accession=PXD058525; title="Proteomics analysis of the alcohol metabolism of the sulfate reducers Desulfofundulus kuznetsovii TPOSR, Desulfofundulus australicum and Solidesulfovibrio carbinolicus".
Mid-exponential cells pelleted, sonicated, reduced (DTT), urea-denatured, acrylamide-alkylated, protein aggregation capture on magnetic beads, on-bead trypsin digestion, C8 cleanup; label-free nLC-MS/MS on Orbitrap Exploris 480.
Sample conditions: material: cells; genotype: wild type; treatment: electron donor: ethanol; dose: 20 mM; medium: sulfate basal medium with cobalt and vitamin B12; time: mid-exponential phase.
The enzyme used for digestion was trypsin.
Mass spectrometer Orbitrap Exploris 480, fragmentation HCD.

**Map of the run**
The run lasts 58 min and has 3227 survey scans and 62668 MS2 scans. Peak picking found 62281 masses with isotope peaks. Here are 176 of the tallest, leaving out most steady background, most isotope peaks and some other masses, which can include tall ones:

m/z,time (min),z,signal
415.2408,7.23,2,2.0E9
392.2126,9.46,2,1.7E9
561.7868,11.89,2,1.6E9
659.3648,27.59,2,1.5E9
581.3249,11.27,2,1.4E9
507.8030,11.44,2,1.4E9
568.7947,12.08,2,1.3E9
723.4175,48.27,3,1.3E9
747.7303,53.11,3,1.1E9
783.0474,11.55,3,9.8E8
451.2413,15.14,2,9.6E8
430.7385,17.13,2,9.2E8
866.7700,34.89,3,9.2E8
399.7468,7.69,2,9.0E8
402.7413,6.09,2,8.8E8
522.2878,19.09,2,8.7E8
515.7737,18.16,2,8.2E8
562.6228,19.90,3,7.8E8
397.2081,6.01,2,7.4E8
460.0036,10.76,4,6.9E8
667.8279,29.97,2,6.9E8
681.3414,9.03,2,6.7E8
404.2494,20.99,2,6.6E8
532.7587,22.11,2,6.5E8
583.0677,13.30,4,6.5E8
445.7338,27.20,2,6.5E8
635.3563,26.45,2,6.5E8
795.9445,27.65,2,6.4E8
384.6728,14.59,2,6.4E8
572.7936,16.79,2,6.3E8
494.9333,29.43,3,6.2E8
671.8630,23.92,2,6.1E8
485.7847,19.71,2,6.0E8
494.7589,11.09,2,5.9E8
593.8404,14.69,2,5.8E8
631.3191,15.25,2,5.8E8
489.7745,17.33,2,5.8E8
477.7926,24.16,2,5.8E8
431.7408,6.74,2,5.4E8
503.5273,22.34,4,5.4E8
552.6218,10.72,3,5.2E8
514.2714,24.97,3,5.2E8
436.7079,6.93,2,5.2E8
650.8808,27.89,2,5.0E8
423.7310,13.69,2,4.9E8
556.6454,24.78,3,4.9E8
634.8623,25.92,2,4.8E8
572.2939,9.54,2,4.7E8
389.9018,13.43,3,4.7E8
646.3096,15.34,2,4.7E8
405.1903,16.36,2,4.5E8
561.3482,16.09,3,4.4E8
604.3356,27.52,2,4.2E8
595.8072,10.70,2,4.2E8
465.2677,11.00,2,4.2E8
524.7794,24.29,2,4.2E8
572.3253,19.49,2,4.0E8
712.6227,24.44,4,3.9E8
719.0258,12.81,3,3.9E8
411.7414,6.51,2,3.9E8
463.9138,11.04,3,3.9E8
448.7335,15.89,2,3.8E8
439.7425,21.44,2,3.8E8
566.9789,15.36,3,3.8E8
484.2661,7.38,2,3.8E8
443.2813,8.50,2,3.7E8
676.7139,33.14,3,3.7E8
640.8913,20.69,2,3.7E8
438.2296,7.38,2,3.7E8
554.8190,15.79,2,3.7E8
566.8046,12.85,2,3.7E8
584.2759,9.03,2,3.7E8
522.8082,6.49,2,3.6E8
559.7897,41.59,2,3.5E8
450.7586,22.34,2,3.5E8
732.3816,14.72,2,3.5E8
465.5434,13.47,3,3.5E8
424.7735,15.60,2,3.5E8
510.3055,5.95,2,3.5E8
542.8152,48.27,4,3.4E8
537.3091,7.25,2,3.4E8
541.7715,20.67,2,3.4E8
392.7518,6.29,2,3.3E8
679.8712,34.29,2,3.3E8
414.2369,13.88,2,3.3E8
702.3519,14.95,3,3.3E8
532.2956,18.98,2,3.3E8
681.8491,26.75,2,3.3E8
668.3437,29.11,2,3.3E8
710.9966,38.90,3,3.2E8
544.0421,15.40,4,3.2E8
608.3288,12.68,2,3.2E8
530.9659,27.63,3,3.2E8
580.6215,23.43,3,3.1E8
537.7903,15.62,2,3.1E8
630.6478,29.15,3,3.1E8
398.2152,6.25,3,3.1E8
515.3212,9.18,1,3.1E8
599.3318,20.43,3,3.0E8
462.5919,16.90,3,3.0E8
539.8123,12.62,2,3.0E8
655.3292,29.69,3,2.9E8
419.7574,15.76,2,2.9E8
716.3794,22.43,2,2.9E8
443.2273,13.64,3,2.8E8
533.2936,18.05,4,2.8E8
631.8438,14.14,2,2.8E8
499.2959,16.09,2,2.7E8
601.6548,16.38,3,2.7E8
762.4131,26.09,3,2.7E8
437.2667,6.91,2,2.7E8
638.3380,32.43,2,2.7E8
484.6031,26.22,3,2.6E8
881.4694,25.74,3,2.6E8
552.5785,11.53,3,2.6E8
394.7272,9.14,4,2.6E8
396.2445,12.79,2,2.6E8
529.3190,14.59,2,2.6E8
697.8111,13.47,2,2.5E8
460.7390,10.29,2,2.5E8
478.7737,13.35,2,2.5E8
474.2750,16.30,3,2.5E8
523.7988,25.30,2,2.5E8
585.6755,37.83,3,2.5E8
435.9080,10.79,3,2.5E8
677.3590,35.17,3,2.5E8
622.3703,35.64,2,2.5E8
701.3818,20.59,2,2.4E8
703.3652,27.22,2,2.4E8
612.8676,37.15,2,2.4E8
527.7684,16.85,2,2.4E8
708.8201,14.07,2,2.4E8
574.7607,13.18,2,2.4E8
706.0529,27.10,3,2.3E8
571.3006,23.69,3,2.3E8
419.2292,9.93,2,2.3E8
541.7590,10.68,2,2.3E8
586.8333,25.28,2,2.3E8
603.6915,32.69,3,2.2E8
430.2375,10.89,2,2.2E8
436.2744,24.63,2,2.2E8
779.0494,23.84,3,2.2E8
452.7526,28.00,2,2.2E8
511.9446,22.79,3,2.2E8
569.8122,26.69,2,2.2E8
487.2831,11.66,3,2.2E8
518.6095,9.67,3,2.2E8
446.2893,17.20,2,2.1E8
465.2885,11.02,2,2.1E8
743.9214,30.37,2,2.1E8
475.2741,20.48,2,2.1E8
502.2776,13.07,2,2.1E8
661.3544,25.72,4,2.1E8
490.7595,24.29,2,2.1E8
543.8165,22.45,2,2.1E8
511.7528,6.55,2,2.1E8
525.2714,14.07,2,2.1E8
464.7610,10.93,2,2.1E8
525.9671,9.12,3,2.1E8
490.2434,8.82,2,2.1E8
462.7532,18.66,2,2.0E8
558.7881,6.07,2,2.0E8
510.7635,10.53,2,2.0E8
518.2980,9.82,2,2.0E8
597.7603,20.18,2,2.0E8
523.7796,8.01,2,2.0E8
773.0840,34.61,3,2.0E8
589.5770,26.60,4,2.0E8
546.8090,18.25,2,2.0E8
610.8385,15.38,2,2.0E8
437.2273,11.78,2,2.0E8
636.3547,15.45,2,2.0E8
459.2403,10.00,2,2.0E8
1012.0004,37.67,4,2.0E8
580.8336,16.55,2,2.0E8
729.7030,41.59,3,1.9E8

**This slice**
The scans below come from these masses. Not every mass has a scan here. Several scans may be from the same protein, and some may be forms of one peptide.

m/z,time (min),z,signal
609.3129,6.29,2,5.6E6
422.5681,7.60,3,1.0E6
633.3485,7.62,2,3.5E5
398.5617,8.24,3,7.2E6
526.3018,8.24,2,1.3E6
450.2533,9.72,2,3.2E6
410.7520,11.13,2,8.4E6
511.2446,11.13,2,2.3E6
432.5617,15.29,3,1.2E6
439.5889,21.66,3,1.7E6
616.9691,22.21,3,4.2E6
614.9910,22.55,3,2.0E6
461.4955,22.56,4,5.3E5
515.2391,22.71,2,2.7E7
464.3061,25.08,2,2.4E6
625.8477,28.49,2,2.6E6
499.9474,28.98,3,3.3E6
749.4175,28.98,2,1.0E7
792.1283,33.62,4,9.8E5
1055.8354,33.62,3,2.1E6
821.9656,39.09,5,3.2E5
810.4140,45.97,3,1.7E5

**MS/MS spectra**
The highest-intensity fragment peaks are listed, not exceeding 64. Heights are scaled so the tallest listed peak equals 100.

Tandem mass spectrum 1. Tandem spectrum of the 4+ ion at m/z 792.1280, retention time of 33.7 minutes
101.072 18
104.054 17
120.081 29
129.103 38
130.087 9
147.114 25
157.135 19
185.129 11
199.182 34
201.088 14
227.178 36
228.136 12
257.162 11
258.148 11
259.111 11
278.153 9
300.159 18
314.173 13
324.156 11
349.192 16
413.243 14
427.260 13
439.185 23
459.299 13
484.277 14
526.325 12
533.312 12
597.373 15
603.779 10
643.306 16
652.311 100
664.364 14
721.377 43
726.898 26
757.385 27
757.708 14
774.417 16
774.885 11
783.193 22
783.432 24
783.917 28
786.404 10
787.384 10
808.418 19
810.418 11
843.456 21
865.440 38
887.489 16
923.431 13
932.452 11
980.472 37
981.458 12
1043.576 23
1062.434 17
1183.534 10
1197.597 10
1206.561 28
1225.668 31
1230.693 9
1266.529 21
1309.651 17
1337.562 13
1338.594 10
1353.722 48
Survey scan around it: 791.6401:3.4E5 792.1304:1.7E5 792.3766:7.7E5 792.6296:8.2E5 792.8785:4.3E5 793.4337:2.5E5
Top hit: ILAEVAGFGASGDAYHMTAPPEDGSGMALAMK
Posterior probability: 0.90
Alternatives: none close
Matched peaks: 104.054 is imm(M) | 120.081 is imm(F) | 129.103 is y1-H2O | 130.087 is y1-NH3 | 147.114 is y1 | 157.135 is internal LA-CO | 185.129 is internal LA | 199.182 is a2 | 201.088 is internal AE | 227.178 is b2 | 228.136 is internal VAG | 278.153 is y2 | 300.159 is internal AEV | 314.173 is internal LAE | 324.156 is internal PPE | 349.192 is y3 | 413.243 is internal LAEV | 427.260 is b4 | 439.185 is internal PPED | 526.325 is b5 | 533.312 is y5 | 597.373 is b6 | 603.779 is y12²⁺ | 643.306 is y13-H2O²⁺ | 652.311 is y13²⁺ | 664.364 is y6 | 721.377 is y7 | 783.432 is b8-H2O | 808.418 is y8 | 865.440 is y9 | 980.472 is y10 | 1206.561 is y12

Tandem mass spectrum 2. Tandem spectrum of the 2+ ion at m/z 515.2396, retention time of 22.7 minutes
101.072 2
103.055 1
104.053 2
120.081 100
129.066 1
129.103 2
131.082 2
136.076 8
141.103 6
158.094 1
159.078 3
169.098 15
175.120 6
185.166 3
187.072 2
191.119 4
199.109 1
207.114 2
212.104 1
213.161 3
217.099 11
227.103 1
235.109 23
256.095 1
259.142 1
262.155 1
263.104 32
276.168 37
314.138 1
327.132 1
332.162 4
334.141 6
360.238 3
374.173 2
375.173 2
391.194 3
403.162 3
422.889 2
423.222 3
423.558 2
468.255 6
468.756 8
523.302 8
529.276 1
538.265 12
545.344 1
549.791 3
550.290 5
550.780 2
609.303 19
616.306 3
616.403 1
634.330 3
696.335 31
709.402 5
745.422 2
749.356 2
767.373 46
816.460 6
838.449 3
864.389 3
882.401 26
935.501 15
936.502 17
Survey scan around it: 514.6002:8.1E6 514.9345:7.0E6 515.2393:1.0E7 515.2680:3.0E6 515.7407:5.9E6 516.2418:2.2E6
Top hit: FDASAFDTR
Posterior probability: 0.99
Alternatives: none close
Matched peaks: 120.081 is imm(F) | 131.082 is internal AS-CO | 158.094 is y1-NH3 | 159.078 is internal AS | 175.120 is y1 | 187.072 is internal DA | 235.109 is a2 | 259.142 is y2-NH3 | 263.104 is b2 | 276.168 is y2 | 334.141 is b3 | 374.173 is y3-NH3 | 391.194 is y3 | 403.162 is b4-H2O | 538.265 is y4 | 609.303 is y5 | 696.335 is y6 | 749.356 is y7-H2O | 767.373 is y7 | 864.389 is y8-H2O | 882.401 is y8
Further peaks fit a co-eluting peptide: GAFPAYPESVYGKR/3 at m/z 514.60, with 129.066 is b2 | 360.238 is y3 | 523.302 is y4 | 709.402 is y6 | 838.449 is y7 | 935.501 is y8

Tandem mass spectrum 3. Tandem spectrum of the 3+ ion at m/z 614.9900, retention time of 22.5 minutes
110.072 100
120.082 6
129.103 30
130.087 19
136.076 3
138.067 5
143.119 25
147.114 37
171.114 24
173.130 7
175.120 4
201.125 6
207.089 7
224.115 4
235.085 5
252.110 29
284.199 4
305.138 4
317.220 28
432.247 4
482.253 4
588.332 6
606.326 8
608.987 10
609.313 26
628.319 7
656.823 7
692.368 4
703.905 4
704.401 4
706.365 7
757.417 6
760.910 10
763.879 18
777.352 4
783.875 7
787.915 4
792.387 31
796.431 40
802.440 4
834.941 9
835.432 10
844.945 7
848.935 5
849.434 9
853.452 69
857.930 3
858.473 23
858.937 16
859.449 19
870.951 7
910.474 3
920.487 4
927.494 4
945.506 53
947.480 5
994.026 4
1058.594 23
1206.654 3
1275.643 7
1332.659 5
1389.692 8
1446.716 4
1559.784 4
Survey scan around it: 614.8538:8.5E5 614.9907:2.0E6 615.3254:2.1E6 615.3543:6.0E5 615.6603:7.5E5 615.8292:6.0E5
Top hit: HNANSLLGRYEGVDGLK
Posterior probability: 0.99
Alternatives: none close
Matched peaks: 110.072 is imm(H) | 129.103 is y1-H2O | 130.087 is y1-NH3 | 136.076 is imm(Y) | 143.119 is internal LG-CO | 147.114 is y1 | 171.114 is internal LG | 173.130 is internal SL-CO | 201.125 is internal SL | 224.115 is a2 | 235.085 is b2-NH3 | 252.110 is b2 | 284.199 is internal LLG | 305.138 is b3-H2O | 317.220 is y3 | 432.247 is y4 | 588.332 is y6 | 608.987 is parent-H2O³⁺ | 609.313 is parent-NH3³⁺ | 628.319 is b11²⁺ | 656.823 is b12²⁺ | 706.365 is b13²⁺ | 760.910 is y14²⁺ | 763.879 is b14²⁺ | 783.875 is b15-NH3²⁺ | 787.915 is y15-NH3²⁺ | 792.387 is b15²⁺ | 796.431 is y15²⁺ | 844.945 is y16-NH3²⁺ | 848.935 is b16²⁺ | 849.434 is b16²⁺+i | 853.452 is y16²⁺ | 945.506 is b9-H2O | 1206.654 is y11

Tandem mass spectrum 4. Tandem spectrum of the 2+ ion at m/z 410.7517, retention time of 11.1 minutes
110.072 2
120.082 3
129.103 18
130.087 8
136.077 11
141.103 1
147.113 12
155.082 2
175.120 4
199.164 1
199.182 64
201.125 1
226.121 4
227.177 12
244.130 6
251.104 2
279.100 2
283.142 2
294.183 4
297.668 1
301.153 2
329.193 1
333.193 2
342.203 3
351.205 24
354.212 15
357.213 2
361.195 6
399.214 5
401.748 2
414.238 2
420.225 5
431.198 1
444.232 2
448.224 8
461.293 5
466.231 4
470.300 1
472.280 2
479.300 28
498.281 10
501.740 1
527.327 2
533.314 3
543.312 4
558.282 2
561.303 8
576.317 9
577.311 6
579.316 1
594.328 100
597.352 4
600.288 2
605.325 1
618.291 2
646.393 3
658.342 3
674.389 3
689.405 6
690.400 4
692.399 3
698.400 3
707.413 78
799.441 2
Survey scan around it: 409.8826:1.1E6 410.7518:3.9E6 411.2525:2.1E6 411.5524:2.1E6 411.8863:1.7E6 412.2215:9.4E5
Top hit: LLDKGFK
Posterior probability: 0.99
Alternatives: none close
Matched peaks: 120.082 is imm(F) | 129.103 is y1-H2O | 130.087 is y1-NH3 | 147.113 is y1 | 199.182 is a2 | 227.177 is b2 | 244.130 is internal DK | 294.183 is y2 | 297.668 is y5²⁺ | 301.153 is internal DKG | 333.193 is y3-H2O | 342.203 is b3 | 351.205 is y3 | 354.212 is y6²⁺ | 357.213 is internal LDK | 401.748 is parent-H2O²⁺ | 414.238 is internal LDKG | 448.224 is internal DKGF | 461.293 is y4-H2O | 470.300 is b4 | 479.300 is y4 | 527.327 is b5 | 576.317 is y5-H2O | 594.328 is y5 | 646.393 is a6 | 674.389 is b6 | 689.405 is y6-H2O | 707.413 is y6
Further peaks fit a co-eluting peptide: QAAYTTVVSHR/3 at m/z 411.55, with 175.120 is y1 | 399.214 is y3 | 498.281 is y4 | 597.352 is y5 | 698.400 is y6 | 799.441 is y7

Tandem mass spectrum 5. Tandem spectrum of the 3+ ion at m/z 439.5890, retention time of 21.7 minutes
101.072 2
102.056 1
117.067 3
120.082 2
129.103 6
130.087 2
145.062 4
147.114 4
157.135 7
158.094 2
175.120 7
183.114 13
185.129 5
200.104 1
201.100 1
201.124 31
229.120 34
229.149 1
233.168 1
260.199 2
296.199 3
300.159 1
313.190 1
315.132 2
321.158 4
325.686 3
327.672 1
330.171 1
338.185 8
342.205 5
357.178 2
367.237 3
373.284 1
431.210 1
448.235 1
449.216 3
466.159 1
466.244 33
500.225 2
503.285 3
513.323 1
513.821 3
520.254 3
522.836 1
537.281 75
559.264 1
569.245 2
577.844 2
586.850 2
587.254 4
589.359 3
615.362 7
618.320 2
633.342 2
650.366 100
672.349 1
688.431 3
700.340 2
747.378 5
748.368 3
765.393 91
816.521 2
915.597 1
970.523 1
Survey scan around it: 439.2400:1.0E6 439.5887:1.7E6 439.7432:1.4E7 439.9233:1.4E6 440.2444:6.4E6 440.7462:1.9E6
Top hit: SGEQVKVTDLIK
Posterior probability: 0.90
Alternatives: none close
Matched peaks: 101.072 is imm(Q) | 102.056 is imm(E) | 117.067 is a2 | 129.103 is y1-H2O | 130.087 is y1-NH3 | 145.062 is b2 | 147.114 is y1 | 260.199 is y2 | 373.284 is y3 | 513.323 is y9-H2O²⁺ | 513.821 is y9-NH3²⁺ | 577.844 is y10-H2O²⁺ | 586.850 is y10²⁺ | 589.359 is y5 | 615.362 is y11²⁺ | 688.431 is y6 | 816.521 is y7 | 915.597 is y8
Further peaks fit a co-eluting peptide: LDLAQYR/2 at m/z 439.74, with 175.120 is y1 | 229.120 is b2 | 338.185 is y2 | 342.205 is b3 | 466.244 is y3 | 537.281 is y4 | 650.366 is y5 | 765.393 is y6

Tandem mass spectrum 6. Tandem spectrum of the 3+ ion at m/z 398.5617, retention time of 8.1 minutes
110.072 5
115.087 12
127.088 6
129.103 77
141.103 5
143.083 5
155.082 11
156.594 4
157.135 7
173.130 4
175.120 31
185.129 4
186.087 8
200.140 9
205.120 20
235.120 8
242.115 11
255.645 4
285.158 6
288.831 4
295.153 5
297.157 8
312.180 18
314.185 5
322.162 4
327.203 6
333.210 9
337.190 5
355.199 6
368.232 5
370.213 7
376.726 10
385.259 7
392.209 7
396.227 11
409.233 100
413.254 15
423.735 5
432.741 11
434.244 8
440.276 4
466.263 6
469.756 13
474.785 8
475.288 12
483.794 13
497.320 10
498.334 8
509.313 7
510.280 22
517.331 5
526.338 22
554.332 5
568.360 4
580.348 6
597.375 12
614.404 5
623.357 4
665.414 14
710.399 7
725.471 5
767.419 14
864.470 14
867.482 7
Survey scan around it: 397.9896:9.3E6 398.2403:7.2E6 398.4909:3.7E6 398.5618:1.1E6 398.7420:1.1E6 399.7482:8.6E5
Top hit: AALADSPAPKPR
Posterior probability: 0.99
Alternatives: none close
Matched peaks: 115.087 is a2 | 143.083 is b2 | 175.120 is y1 | 327.203 is b4 | 333.210 is y6²⁺ | 376.726 is y7²⁺ | 434.244 is y8²⁺ | 469.756 is y9²⁺ | 497.320 is y4 | 510.280 is b11²⁺ | 568.360 is y5 | 665.414 is y6 | 867.482 is y8

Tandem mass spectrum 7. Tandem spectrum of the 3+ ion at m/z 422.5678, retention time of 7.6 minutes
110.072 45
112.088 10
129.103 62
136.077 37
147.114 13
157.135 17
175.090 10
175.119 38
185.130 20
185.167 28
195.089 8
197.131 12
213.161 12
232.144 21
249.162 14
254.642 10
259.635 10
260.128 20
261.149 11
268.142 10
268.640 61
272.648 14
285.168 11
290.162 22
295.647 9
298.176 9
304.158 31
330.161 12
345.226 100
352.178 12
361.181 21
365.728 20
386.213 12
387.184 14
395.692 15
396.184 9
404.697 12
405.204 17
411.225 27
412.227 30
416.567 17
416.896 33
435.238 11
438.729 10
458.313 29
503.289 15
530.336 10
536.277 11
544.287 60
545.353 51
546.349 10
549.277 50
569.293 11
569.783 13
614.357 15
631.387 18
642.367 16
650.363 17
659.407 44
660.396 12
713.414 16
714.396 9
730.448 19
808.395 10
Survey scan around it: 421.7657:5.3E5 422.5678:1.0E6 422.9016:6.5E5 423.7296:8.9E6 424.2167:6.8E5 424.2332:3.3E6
Top hit: QRHNANSLLGR
Posterior probability: 0.99
Alternatives: none close
Matched peaks: 110.072 is imm(H) | 112.088 is imm(R-NH3) | 175.119 is y1 | 232.144 is y2 | 259.635 is b4-H2O²⁺ | 260.128 is b4-NH3²⁺ | 268.142 is b2-NH3 | 268.640 is b4²⁺ | 285.168 is b2 | 295.647 is b5-NH3²⁺ | 304.158 is b5²⁺ | 345.226 is y3 | 352.178 is b6-H2O²⁺ | 361.181 is b6²⁺ | 395.692 is b7-H2O²⁺ | 396.184 is b7-NH3²⁺ | 404.697 is b7²⁺ | 405.204 is b3-NH3 | 416.567 is parent-H2O³⁺ | 416.896 is parent-NH3³⁺ | 458.313 is y4 | 536.277 is b4 | 545.353 is y5 | 642.367 is y6-NH3 | 808.395 is b7

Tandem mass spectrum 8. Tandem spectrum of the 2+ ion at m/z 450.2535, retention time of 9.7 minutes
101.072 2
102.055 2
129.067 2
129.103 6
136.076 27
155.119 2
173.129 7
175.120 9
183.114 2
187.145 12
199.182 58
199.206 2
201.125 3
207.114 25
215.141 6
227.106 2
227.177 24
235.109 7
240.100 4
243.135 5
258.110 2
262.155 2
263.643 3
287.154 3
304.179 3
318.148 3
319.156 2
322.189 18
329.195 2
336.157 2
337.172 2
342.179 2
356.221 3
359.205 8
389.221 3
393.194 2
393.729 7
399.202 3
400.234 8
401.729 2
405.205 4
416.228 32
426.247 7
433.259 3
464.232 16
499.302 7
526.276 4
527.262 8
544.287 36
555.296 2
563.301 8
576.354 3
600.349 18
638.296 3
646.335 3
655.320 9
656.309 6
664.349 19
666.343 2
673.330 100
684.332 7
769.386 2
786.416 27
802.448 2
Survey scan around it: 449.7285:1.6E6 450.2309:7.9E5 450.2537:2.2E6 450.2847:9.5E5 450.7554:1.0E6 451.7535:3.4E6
Top hit: LLEQGPSR
Posterior probability: 0.99
Alternatives: none close
Matched peaks: 101.072 is imm(Q) | 102.055 is imm(E) | 175.120 is y1 | 199.182 is a2 | 215.141 is internal LE-CO | 227.177 is b2 | 240.100 is internal EQ-H2O | 243.135 is internal LE | 258.110 is internal EQ | 262.155 is y2 | 263.643 is y5-H2O²⁺ | 337.172 is y6²⁺ | 342.179 is y3-NH3 | 356.221 is b3 | 359.205 is y3 | 399.202 is y4-NH3 | 416.228 is y4 | 526.276 is y5-H2O | 527.262 is y5-NH3 | 544.287 is y5 | 655.320 is y6-H2O | 656.309 is y6-NH3 | 673.330 is y6 | 769.386 is y7-NH3 | 786.416 is y7
Further peaks fit a co-eluting peptide: AYTVAM[Oxidation]AR/2 at m/z 449.73, with 235.109 is b2 | 336.157 is b3 | 393.194 is y3 | 464.232 is y4 | 563.301 is y5 | 664.349 is y6

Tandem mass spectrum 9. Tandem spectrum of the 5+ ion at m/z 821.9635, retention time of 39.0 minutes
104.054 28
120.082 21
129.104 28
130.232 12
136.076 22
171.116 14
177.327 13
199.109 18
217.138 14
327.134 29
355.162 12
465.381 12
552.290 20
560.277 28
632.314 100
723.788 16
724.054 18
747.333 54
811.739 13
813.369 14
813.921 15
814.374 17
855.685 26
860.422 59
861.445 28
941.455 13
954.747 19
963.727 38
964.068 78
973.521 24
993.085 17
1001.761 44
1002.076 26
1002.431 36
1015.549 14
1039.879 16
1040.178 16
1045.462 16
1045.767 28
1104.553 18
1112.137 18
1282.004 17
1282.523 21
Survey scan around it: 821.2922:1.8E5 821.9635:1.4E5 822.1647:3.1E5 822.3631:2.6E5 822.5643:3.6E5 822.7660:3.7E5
Top hit: none found

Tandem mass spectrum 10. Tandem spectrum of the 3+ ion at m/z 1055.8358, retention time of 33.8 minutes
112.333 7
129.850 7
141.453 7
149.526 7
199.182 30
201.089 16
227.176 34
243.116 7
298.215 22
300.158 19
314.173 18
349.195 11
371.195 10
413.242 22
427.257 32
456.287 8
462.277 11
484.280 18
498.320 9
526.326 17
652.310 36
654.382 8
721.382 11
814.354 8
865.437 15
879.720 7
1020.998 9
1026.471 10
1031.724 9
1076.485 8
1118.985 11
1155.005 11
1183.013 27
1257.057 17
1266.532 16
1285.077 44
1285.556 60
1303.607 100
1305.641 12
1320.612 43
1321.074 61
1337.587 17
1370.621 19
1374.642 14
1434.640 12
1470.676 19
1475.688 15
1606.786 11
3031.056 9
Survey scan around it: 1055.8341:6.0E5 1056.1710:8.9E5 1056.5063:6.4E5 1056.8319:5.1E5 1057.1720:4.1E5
Same neutral mass as scan 1, at another charge and at about the same time. Shared peaks include that scan's b2, b4, b5, y3, y7, y9 and y13²⁺.
Top hit: ILAEVAGFGASGDAYHMTAPPEDGSGMALAMK
Posterior probability: 0.90
Alternatives: none close
Matched peaks: 199.182 is a2 | 201.089 is internal AE | 227.176 is b2 | 298.215 is b3 | 300.158 is internal AEV | 314.173 is internal LAE | 349.195 is y3 | 371.195 is internal AEVA | 413.242 is internal LAEV | 427.257 is b4 | 462.277 is y4 | 526.326 is b5 | 652.310 is y13²⁺ | 654.382 is b7 | 721.382 is y7 | 865.437 is y9 | 1118.985 is y22²⁺ | 1183.013 is y24²⁺ | 1285.077 is y26²⁺ | 1303.607 is y13 | 1374.642 is y14 | 1434.640 is y29²⁺ | 1475.688 is y15

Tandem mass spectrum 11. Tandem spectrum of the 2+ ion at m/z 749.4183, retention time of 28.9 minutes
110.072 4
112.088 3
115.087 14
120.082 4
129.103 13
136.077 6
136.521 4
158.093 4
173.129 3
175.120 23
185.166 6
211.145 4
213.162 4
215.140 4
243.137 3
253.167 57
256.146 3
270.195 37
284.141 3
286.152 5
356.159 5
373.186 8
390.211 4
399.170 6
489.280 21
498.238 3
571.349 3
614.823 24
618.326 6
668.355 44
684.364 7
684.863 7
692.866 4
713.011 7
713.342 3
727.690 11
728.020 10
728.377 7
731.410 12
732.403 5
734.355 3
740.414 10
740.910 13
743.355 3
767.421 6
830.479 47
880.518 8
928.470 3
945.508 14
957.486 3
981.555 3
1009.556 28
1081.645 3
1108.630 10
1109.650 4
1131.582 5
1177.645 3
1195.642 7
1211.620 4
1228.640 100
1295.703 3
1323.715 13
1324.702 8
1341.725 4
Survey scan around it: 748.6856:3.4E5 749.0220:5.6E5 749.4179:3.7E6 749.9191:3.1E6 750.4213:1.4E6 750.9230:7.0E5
Top hit: LRPWDVIEVSQR
Posterior probability: 0.99
Alternatives: none close
Matched peaks: 112.088 is imm(R-NH3) | 158.093 is y1-NH3 | 175.120 is y1 | 185.166 is internal VI-CO | 213.162 is internal VI | 215.140 is internal IE-CO | 243.137 is internal IE | 253.167 is b2-NH3 | 256.146 is internal PW-CO | 270.195 is b2 | 284.141 is internal PW | 286.152 is y2-NH3 | 373.186 is y3-NH3 | 390.211 is y3 | 399.170 is internal PWD | 489.280 is y4 | 498.238 is internal PWDV | 614.823 is y10²⁺ | 618.326 is y5 | 668.355 is b5 | 684.364 is y11-NH3²⁺ | 684.863 is y11-NH3²⁺+i | 692.866 is y11²⁺ | 731.410 is y6 | 740.414 is parent-H2O²⁺ | 740.910 is parent-NH3²⁺ | 767.421 is b6 | 830.479 is y7 | 880.518 is b7 | 928.470 is y8-NH3 | 945.508 is y8 | 981.555 is a8 | 1009.556 is b8 | 1108.630 is b9 | 1131.582 is y9 | 1177.645 is b10-H2O | 1195.642 is b10 | 1211.620 is y10-NH3 | 1228.640 is y10 | 1323.715 is b11

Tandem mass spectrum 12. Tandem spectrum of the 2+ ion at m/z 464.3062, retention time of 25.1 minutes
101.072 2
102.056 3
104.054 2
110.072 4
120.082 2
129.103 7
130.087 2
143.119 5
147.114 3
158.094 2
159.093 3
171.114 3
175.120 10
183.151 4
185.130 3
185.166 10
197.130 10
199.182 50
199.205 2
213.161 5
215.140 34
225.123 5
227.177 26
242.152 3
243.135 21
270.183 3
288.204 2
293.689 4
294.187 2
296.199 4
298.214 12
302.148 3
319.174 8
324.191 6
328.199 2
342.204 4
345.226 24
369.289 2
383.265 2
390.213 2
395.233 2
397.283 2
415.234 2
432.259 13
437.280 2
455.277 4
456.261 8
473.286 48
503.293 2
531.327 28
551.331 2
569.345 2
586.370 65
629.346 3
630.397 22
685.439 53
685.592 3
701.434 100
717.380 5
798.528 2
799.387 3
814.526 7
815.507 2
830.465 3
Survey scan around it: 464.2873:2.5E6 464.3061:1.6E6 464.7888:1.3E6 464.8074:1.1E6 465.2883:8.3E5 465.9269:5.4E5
Top hit: LIAVVLGSR
Posterior probability: 0.99
Alternatives: none close
Matched peaks: 143.119 is internal AV-CO | 158.094 is y1-NH3 | 171.114 is internal AV | 175.120 is y1 | 185.130 is internal IA | 185.166 is internal VL-CO | 199.182 is a2 | 213.161 is internal VL | 227.177 is b2 | 270.183 is internal AVV | 298.214 is b3 | 302.148 is y3-NH3 | 319.174 is y3 | 369.289 is a4 | 383.265 is internal IAVV | 397.283 is b4 | 415.234 is y4-NH3 | 432.259 is y4 | 531.327 is y5 | 630.397 is y6 | 701.434 is y7 | 814.526 is y8
Further peaks fit a co-eluting peptide: ELVIQGLR/2 at m/z 464.29, with 243.135 is b2 | 288.204 is y2 | 342.204 is b3 | 345.226 is y3 | 473.286 is y4 | 586.370 is y5 | 685.439 is y6 | 798.528 is y7

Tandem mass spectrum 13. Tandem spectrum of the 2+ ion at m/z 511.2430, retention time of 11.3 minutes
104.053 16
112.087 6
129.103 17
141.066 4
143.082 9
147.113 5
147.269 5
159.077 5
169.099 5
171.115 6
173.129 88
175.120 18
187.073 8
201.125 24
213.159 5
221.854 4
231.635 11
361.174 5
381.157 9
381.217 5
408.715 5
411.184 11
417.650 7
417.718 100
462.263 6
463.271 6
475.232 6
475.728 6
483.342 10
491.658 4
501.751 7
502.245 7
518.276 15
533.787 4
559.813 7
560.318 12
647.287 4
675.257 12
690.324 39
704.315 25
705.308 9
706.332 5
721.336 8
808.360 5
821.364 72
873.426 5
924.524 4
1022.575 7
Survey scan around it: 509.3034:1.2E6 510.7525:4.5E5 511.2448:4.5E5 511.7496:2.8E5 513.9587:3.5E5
Top hit: SLMGDHAYK
Posterior probability: 0.90
Alternatives: none close
Matched peaks: 104.053 is imm(M) | 129.103 is y1-H2O | 147.113 is y1 | 173.129 is a2 | 201.125 is b2 | 381.217 is y3 | 411.184 is y7²⁺ | 502.245 is parent-H2O²⁺ | 518.276 is y4 | 690.324 is y6 | 821.364 is y7

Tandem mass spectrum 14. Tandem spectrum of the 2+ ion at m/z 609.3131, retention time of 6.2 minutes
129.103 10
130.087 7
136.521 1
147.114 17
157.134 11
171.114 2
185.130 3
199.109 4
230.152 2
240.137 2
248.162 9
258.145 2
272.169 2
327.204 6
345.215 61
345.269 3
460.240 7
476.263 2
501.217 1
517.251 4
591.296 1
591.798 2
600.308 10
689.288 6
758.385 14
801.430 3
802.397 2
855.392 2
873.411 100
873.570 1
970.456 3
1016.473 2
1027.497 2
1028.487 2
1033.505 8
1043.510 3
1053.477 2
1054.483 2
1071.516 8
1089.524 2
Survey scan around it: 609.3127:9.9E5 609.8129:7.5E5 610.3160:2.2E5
Top hit: ALSTRNDDPTK
Posterior probability: 0.99
Alternatives: none close
Matched peaks: 129.103 is y1-H2O | 130.087 is y1-NH3 | 147.114 is y1 | 157.134 is a2 | 171.114 is internal PT-CO | 185.130 is b2 | 199.109 is internal PT | 230.152 is y2-H2O | 248.162 is y2 | 327.204 is y3-H2O | 345.215 is y3 | 460.240 is y4 | 517.251 is y9²⁺ | 600.308 is parent-H2O²⁺ | 758.385 is b7 | 873.411 is b8 | 970.456 is b9 | 1016.473 is y9-NH3 | 1033.505 is y9 | 1054.483 is b10-NH3 | 1071.516 is b10

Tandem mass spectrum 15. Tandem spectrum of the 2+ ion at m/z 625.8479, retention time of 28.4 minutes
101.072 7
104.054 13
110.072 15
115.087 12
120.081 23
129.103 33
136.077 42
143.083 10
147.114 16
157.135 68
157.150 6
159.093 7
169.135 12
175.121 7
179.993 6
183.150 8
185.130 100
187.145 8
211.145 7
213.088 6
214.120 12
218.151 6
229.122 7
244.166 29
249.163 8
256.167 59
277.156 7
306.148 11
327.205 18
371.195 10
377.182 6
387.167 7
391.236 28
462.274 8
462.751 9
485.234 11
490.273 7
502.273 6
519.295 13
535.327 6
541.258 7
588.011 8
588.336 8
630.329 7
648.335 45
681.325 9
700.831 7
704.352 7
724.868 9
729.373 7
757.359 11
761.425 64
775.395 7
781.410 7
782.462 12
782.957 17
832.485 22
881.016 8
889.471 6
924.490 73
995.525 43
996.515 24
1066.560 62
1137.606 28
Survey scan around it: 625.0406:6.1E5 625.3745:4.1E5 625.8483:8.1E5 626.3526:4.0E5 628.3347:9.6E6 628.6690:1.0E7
Top hit: LAAAYLEQFPK
Posterior probability: 0.99
Alternatives: none close
Matched peaks: 101.072 is imm(Q) | 115.087 is internal AA-CO | 120.081 is imm(F) | 129.103 is y1-H2O | 136.077 is imm(Y) | 143.083 is internal AA | 147.114 is y1 | 157.135 is a2 | 185.130 is b2 | 214.120 is internal AAA | 244.166 is y2 | 249.163 is internal YL-CO | 256.167 is b3 | 277.156 is internal YL | 306.148 is internal AAY | 327.205 is b4 | 371.195 is internal LEQ | 377.182 is internal AAAY | 391.236 is y3 | 462.274 is a5 | 462.751 is y7²⁺ | 490.273 is b5 | 502.273 is y4-NH3 | 519.295 is y4 | 630.329 is y5-H2O | 648.335 is y5 | 761.425 is y6 | 924.490 is y7 | 995.525 is y8 | 1066.560 is y9 | 1137.606 is y10

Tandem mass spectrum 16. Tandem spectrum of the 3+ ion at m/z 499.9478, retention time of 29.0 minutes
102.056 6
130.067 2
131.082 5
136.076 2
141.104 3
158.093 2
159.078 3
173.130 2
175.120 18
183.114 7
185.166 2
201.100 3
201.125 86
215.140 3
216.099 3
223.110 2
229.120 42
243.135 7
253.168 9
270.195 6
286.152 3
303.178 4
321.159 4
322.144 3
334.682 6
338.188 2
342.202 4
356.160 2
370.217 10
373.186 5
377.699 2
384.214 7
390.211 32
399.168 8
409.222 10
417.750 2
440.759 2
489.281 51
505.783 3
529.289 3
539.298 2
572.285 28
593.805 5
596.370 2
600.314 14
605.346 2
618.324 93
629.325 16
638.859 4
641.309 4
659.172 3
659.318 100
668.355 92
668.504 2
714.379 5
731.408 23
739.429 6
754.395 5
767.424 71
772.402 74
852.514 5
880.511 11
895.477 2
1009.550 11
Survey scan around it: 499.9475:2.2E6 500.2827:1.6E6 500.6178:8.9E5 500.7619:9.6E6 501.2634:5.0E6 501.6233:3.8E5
Same neutral mass as scan 11, in a different charge state and at about the same time. Shared peaks include that scan's b6, b7, b8, y1, y3, y4, y5 and y6.
Top hit: LRPWDVIEVSQR
Posterior probability: 0.99
Alternatives: none close
Matched peaks: 102.056 is imm(E) | 158.093 is y1-NH3 | 175.120 is y1 | 215.140 is internal IE-CO | 216.099 is internal SQ | 243.135 is internal IE | 253.168 is b2-NH3 | 270.195 is b2 | 286.152 is y2-NH3 | 303.178 is y2 | 334.682 is b5²⁺ | 373.186 is y3-NH3 | 384.214 is b6²⁺ | 390.211 is y3 | 399.168 is internal PWD | 440.759 is b7²⁺ | 489.281 is y4 | 600.314 is y5-H2O | 618.324 is y5 | 668.355 is b5 | 714.379 is y6-NH3 | 731.408 is y6 | 739.429 is a6 | 767.424 is b6 | 852.514 is a7 | 880.511 is b7 | 1009.550 is b8
Further peaks fit a co-eluting peptide: DLLSYAYR/2 at m/z 500.76, with 229.120 is b2 | 342.202 is b3 | 409.222 is y3 | 572.285 is y4 | 659.318 is y5 | 772.402 is y6

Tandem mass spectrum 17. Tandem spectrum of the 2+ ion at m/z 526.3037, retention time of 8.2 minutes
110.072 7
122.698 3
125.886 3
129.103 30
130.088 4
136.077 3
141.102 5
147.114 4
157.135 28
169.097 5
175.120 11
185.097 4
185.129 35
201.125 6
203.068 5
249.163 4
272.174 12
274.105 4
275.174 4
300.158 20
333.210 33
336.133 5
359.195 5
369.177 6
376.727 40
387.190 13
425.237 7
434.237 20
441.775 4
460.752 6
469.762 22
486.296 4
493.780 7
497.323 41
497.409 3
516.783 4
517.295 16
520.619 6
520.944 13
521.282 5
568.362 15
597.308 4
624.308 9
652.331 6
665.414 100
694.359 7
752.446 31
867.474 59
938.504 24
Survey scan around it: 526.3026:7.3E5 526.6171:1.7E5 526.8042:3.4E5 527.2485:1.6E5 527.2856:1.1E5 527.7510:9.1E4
Against scan 6, this peptide measures about 142.07 Da lighter. The two peak together, so the shorter may have broken off the longer in the ion source. Shared peaks include scan 6's y4, y5, y6, y6²⁺, y7²⁺, y8, y8²⁺ and y9²⁺. Moved by the same mass: scan 6's b4 to 185.129 (b2 here).
Top hit: LADSPAPKPR
Posterior probability: 0.99
Alternatives: none close
Matched peaks: 141.102 is internal PA-CO | 157.135 is a2 | 169.097 is internal PA | 175.120 is y1 | 185.129 is b2 | 203.068 is internal DS | 272.174 is y2 | 274.105 is internal ADS | 300.158 is b3 | 333.210 is y6²⁺ | 359.195 is a4 | 369.177 is b4-H2O | 376.727 is y7²⁺ | 387.190 is b4 | 425.237 is y8-H2O²⁺ | 434.237 is y8²⁺ | 460.752 is y9-H2O²⁺ | 469.762 is y9²⁺ | 497.323 is y4 | 517.295 is parent-H2O²⁺ | 568.362 is y5 | 652.331 is b7 | 665.414 is y6 | 752.446 is y7 | 867.474 is y8 | 938.504 is y9

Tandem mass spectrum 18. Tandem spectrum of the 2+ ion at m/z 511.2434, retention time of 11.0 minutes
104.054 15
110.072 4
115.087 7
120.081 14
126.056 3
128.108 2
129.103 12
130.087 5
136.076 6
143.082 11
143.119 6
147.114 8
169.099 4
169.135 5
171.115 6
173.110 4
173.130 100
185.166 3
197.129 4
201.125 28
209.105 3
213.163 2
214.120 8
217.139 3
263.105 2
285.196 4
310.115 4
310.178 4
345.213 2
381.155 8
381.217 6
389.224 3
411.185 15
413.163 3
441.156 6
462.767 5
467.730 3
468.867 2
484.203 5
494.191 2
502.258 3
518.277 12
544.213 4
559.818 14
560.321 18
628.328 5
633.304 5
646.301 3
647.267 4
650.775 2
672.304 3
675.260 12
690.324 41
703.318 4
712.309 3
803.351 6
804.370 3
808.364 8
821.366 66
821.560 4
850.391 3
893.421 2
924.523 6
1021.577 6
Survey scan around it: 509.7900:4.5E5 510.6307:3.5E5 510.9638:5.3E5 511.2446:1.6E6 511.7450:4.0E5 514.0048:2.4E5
Same precursor as scan 13 and at about the same time. Recurring here: that scan's b2, y1, y3, y4, y6, y7 and y7²⁺.
Top hit: SLMGDHAYK
Posterior probability: 0.99
Alternatives: none close
Matched peaks: 104.054 is imm(M) | 110.072 is imm(H) | 129.103 is y1-H2O | 130.087 is y1-NH3 | 136.076 is imm(Y) | 147.114 is y1 | 173.130 is a2 | 201.125 is b2 | 209.105 is internal HA | 310.115 is internal GDH | 310.178 is y2 | 381.155 is internal GDHA | 381.217 is y3 | 411.185 is y7²⁺ | 441.156 is internal MGDH | 467.730 is y8²⁺ | 518.277 is y4 | 633.304 is y5 | 690.324 is y6 | 712.309 is b7 | 803.351 is y7-H2O | 821.366 is y7
Further peaks fit a co-eluting peptide: AAAVVPPPAKPADTPK/3 at m/z 510.63, with 143.082 is b2 | 214.120 is b3 | 345.213 is y3 | 924.523 is y9 | 1021.577 is y10

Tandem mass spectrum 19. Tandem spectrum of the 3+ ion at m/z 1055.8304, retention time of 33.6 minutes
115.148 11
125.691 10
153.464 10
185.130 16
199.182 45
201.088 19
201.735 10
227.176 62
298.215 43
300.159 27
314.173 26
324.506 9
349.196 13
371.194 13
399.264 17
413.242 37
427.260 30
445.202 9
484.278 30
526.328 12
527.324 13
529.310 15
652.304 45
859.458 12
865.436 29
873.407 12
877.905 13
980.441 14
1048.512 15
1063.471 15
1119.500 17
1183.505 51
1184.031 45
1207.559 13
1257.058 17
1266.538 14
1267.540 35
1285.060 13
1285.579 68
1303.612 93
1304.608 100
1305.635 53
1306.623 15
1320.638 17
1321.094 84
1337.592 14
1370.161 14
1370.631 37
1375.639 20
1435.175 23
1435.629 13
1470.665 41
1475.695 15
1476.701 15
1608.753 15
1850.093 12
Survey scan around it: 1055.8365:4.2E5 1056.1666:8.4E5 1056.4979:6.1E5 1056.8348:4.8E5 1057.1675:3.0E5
Same neutral mass as scan 1, at another charge and at about the same time. The peaks in common include that scan's b2, b4, b5, y3, y9 and y13²⁺.
Top hit: ILAEVAGFGASGDAYHMTAPPEDGSGMALAMK
Posterior probability: 0.90
Alternatives: none close
Matched peaks: 199.182 is a2 | 227.176 is b2 | 298.215 is b3 | 300.159 is internal AEV | 314.173 is internal LAE | 349.196 is y3 | 371.194 is internal AEVA | 399.264 is a4 | 413.242 is internal LAEV | 427.260 is b4 | 526.328 is b5 | 652.304 is y13²⁺ | 865.436 is y9 | 980.441 is y10 | 1285.060 is y26²⁺ | 1285.579 is y13-H2O | 1303.612 is y13 | 1304.608 is y13+i | 1475.695 is y15 | 1476.701 is y15+i

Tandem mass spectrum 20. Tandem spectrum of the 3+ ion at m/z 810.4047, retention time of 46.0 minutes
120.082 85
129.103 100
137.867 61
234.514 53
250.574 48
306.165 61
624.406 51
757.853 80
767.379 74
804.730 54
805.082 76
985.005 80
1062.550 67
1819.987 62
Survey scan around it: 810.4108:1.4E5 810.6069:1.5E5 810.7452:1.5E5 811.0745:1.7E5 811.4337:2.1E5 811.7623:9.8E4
Top hit: unidentified

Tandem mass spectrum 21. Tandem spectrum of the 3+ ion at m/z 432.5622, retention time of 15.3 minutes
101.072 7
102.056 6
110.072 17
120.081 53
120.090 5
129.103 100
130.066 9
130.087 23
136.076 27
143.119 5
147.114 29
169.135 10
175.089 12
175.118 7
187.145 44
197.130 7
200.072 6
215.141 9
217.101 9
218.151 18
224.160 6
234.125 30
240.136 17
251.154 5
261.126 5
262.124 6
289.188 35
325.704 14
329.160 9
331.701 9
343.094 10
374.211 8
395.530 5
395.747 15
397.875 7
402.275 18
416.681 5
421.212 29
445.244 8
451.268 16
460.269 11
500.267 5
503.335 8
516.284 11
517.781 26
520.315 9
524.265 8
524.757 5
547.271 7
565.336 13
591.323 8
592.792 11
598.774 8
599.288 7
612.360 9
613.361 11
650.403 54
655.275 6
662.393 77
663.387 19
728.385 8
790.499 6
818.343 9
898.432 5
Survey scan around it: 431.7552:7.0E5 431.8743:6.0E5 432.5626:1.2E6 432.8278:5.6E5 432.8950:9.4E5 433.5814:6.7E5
Top hit: NFDEKPYIAAK
Posterior probability: 0.99
Alternatives: none close
Matched peaks: 102.056 is imm(E) | 120.081 is imm(F) | 129.103 is y1-H2O | 130.087 is y1-NH3 | 136.076 is imm(Y) | 147.114 is y1 | 218.151 is y2 | 234.125 is a2 | 261.126 is internal PY | 262.124 is b2 | 289.188 is y3 | 331.701 is y6²⁺ | 374.211 is internal PYI | 395.747 is y7²⁺ | 402.275 is y4 | 451.268 is y8-H2O²⁺ | 460.269 is y8²⁺ | 516.284 is internal PYIAA | 517.781 is y9²⁺ | 565.336 is y5 | 591.323 is y10²⁺ | 662.393 is y6

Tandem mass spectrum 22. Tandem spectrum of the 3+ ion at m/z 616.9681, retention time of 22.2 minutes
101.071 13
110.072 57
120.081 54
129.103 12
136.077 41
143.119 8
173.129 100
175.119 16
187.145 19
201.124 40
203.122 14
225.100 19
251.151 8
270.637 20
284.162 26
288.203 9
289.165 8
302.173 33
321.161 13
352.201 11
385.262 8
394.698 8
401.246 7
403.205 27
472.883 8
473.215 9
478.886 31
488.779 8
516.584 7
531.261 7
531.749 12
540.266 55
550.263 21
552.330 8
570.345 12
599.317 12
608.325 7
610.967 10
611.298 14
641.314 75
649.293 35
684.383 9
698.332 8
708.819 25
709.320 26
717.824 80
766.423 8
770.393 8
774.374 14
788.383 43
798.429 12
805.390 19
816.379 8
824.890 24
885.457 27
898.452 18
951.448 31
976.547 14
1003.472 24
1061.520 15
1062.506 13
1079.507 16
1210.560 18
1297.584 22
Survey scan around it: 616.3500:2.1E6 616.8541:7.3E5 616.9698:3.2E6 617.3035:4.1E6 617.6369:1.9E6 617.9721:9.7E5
Top hit: SLTIHSMQYFTHNNR
Posterior probability: 0.99
Alternatives: none close
Matched peaks: 101.071 is imm(Q) | 110.072 is imm(H) | 120.081 is imm(F) | 136.077 is imm(Y) | 173.129 is a2 | 175.119 is y1 | 201.124 is b2 | 225.100 is internal HS | 251.151 is internal IH | 270.637 is y4²⁺ | 284.162 is b3-H2O | 289.165 is y2 | 302.173 is b3 | 321.161 is y5²⁺ | 352.201 is internal TIH | 394.698 is y6²⁺ | 403.205 is y3 | 516.584 is y12³⁺ | 531.261 is b9²⁺ | 531.749 is y8-NH3²⁺ | 540.266 is y4 | 550.263 is y13³⁺ | 610.967 is parent-H2O³⁺ | 611.298 is parent-NH3³⁺ | 641.314 is y5 | 649.293 is y10²⁺ | 708.819 is y11-H2O²⁺ | 709.320 is y11-H2O²⁺+i | 717.824 is y11²⁺ | 770.393 is b7 | 774.374 is y12²⁺ | 788.383 is y6 | 816.379 is y13-NH3²⁺ | 824.890 is y13²⁺ | 898.452 is b8 | 951.448 is y7 | 1061.520 is b9 | 1079.507 is y8 | 1210.560 is y9 | 1297.584 is y10

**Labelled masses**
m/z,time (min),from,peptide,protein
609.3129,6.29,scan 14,ALSTRNDDPTK,fabF
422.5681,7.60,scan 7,QRHNANSLLGR,D-alanyl-D-alanine carboxypeptidase (A0A4P6HQ45)
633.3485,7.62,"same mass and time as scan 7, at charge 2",QRHNANSLLGR,D-alanyl-D-alanine carboxypeptidase (A0A4P6HQ45)
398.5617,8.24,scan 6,AALADSPAPKPR,D-alanyl-D-alanine carboxypeptidase (A0A4P6HQ45)
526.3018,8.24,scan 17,LADSPAPKPR,D-alanyl-D-alanine carboxypeptidase (A0A4P6HQ45)
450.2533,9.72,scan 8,LLEQGPSR,fabF
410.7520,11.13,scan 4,LLDKGFK,D-alanyl-D-alanine carboxypeptidase (A0A4P6HQ45)
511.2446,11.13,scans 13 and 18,SLMGDHAYK,fabF
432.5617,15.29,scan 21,NFDEKPYIAAK,fabF
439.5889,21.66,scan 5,SGEQVKVTDLIK,D-alanyl-D-alanine carboxypeptidase (A0A4P6HQ45)
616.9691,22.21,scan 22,SLTIHSMQYFTHNNR,D-alanyl-D-alanine carboxypeptidase (A0A4P6HQ45)
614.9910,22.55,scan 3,HNANSLLGRYEGVDGLK,D-alanyl-D-alanine carboxypeptidase (A0A4P6HQ45)
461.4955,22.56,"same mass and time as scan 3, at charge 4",HNANSLLGRYEGVDGLK,D-alanyl-D-alanine carboxypeptidase (A0A4P6HQ45)
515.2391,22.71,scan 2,FDASAFDTR,fabF
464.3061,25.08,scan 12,LIAVVLGSR,D-alanyl-D-alanine carboxypeptidase (A0A4P6HQ45)
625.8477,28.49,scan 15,LAAAYLEQFPK,D-alanyl-D-alanine carboxypeptidase (A0A4P6HQ45)
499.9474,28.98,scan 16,LRPWDVIEVSQR,D-alanyl-D-alanine carboxypeptidase (A0A4P6HQ45)
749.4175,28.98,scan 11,LRPWDVIEVSQR,D-alanyl-D-alanine carboxypeptidase (A0A4P6HQ45)
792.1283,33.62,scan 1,ILAEVAGFGASGDAYHMTAPPEDGSGMALAMK,fabF
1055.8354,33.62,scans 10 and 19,ILAEVAGFGASGDAYHMTAPPEDGSGMALAMK,fabF
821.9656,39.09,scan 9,no label,-
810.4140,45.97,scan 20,no label,-

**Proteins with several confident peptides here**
- Scans 1, 2, 8, 10, 13, 14, 18, 19 and 21: 6 peptides of 3-oxoacyl-[acyl-carrier-protein] synthase 2 (fabF, A0A4P6HHG3, Solidesulfovibrio carbinolicus). These scans cover residues 41-49, 56-66, 122-129, 208-218, 254-285 and 321-329 of its 414 residues.
- Scans 3, 4, 5, 6, 7, 11, 12, 15, 16, 17 and 22: 10 peptides of D-alanyl-D-alanine carboxypeptidase (C3Y92_19165, A0A4P6HQ45, Solidesulfovibrio carbinolicus). These scans cover residues 77-88, 165-176, 189-200, 265-309, 331-339 and 351-357 of its 386 residues.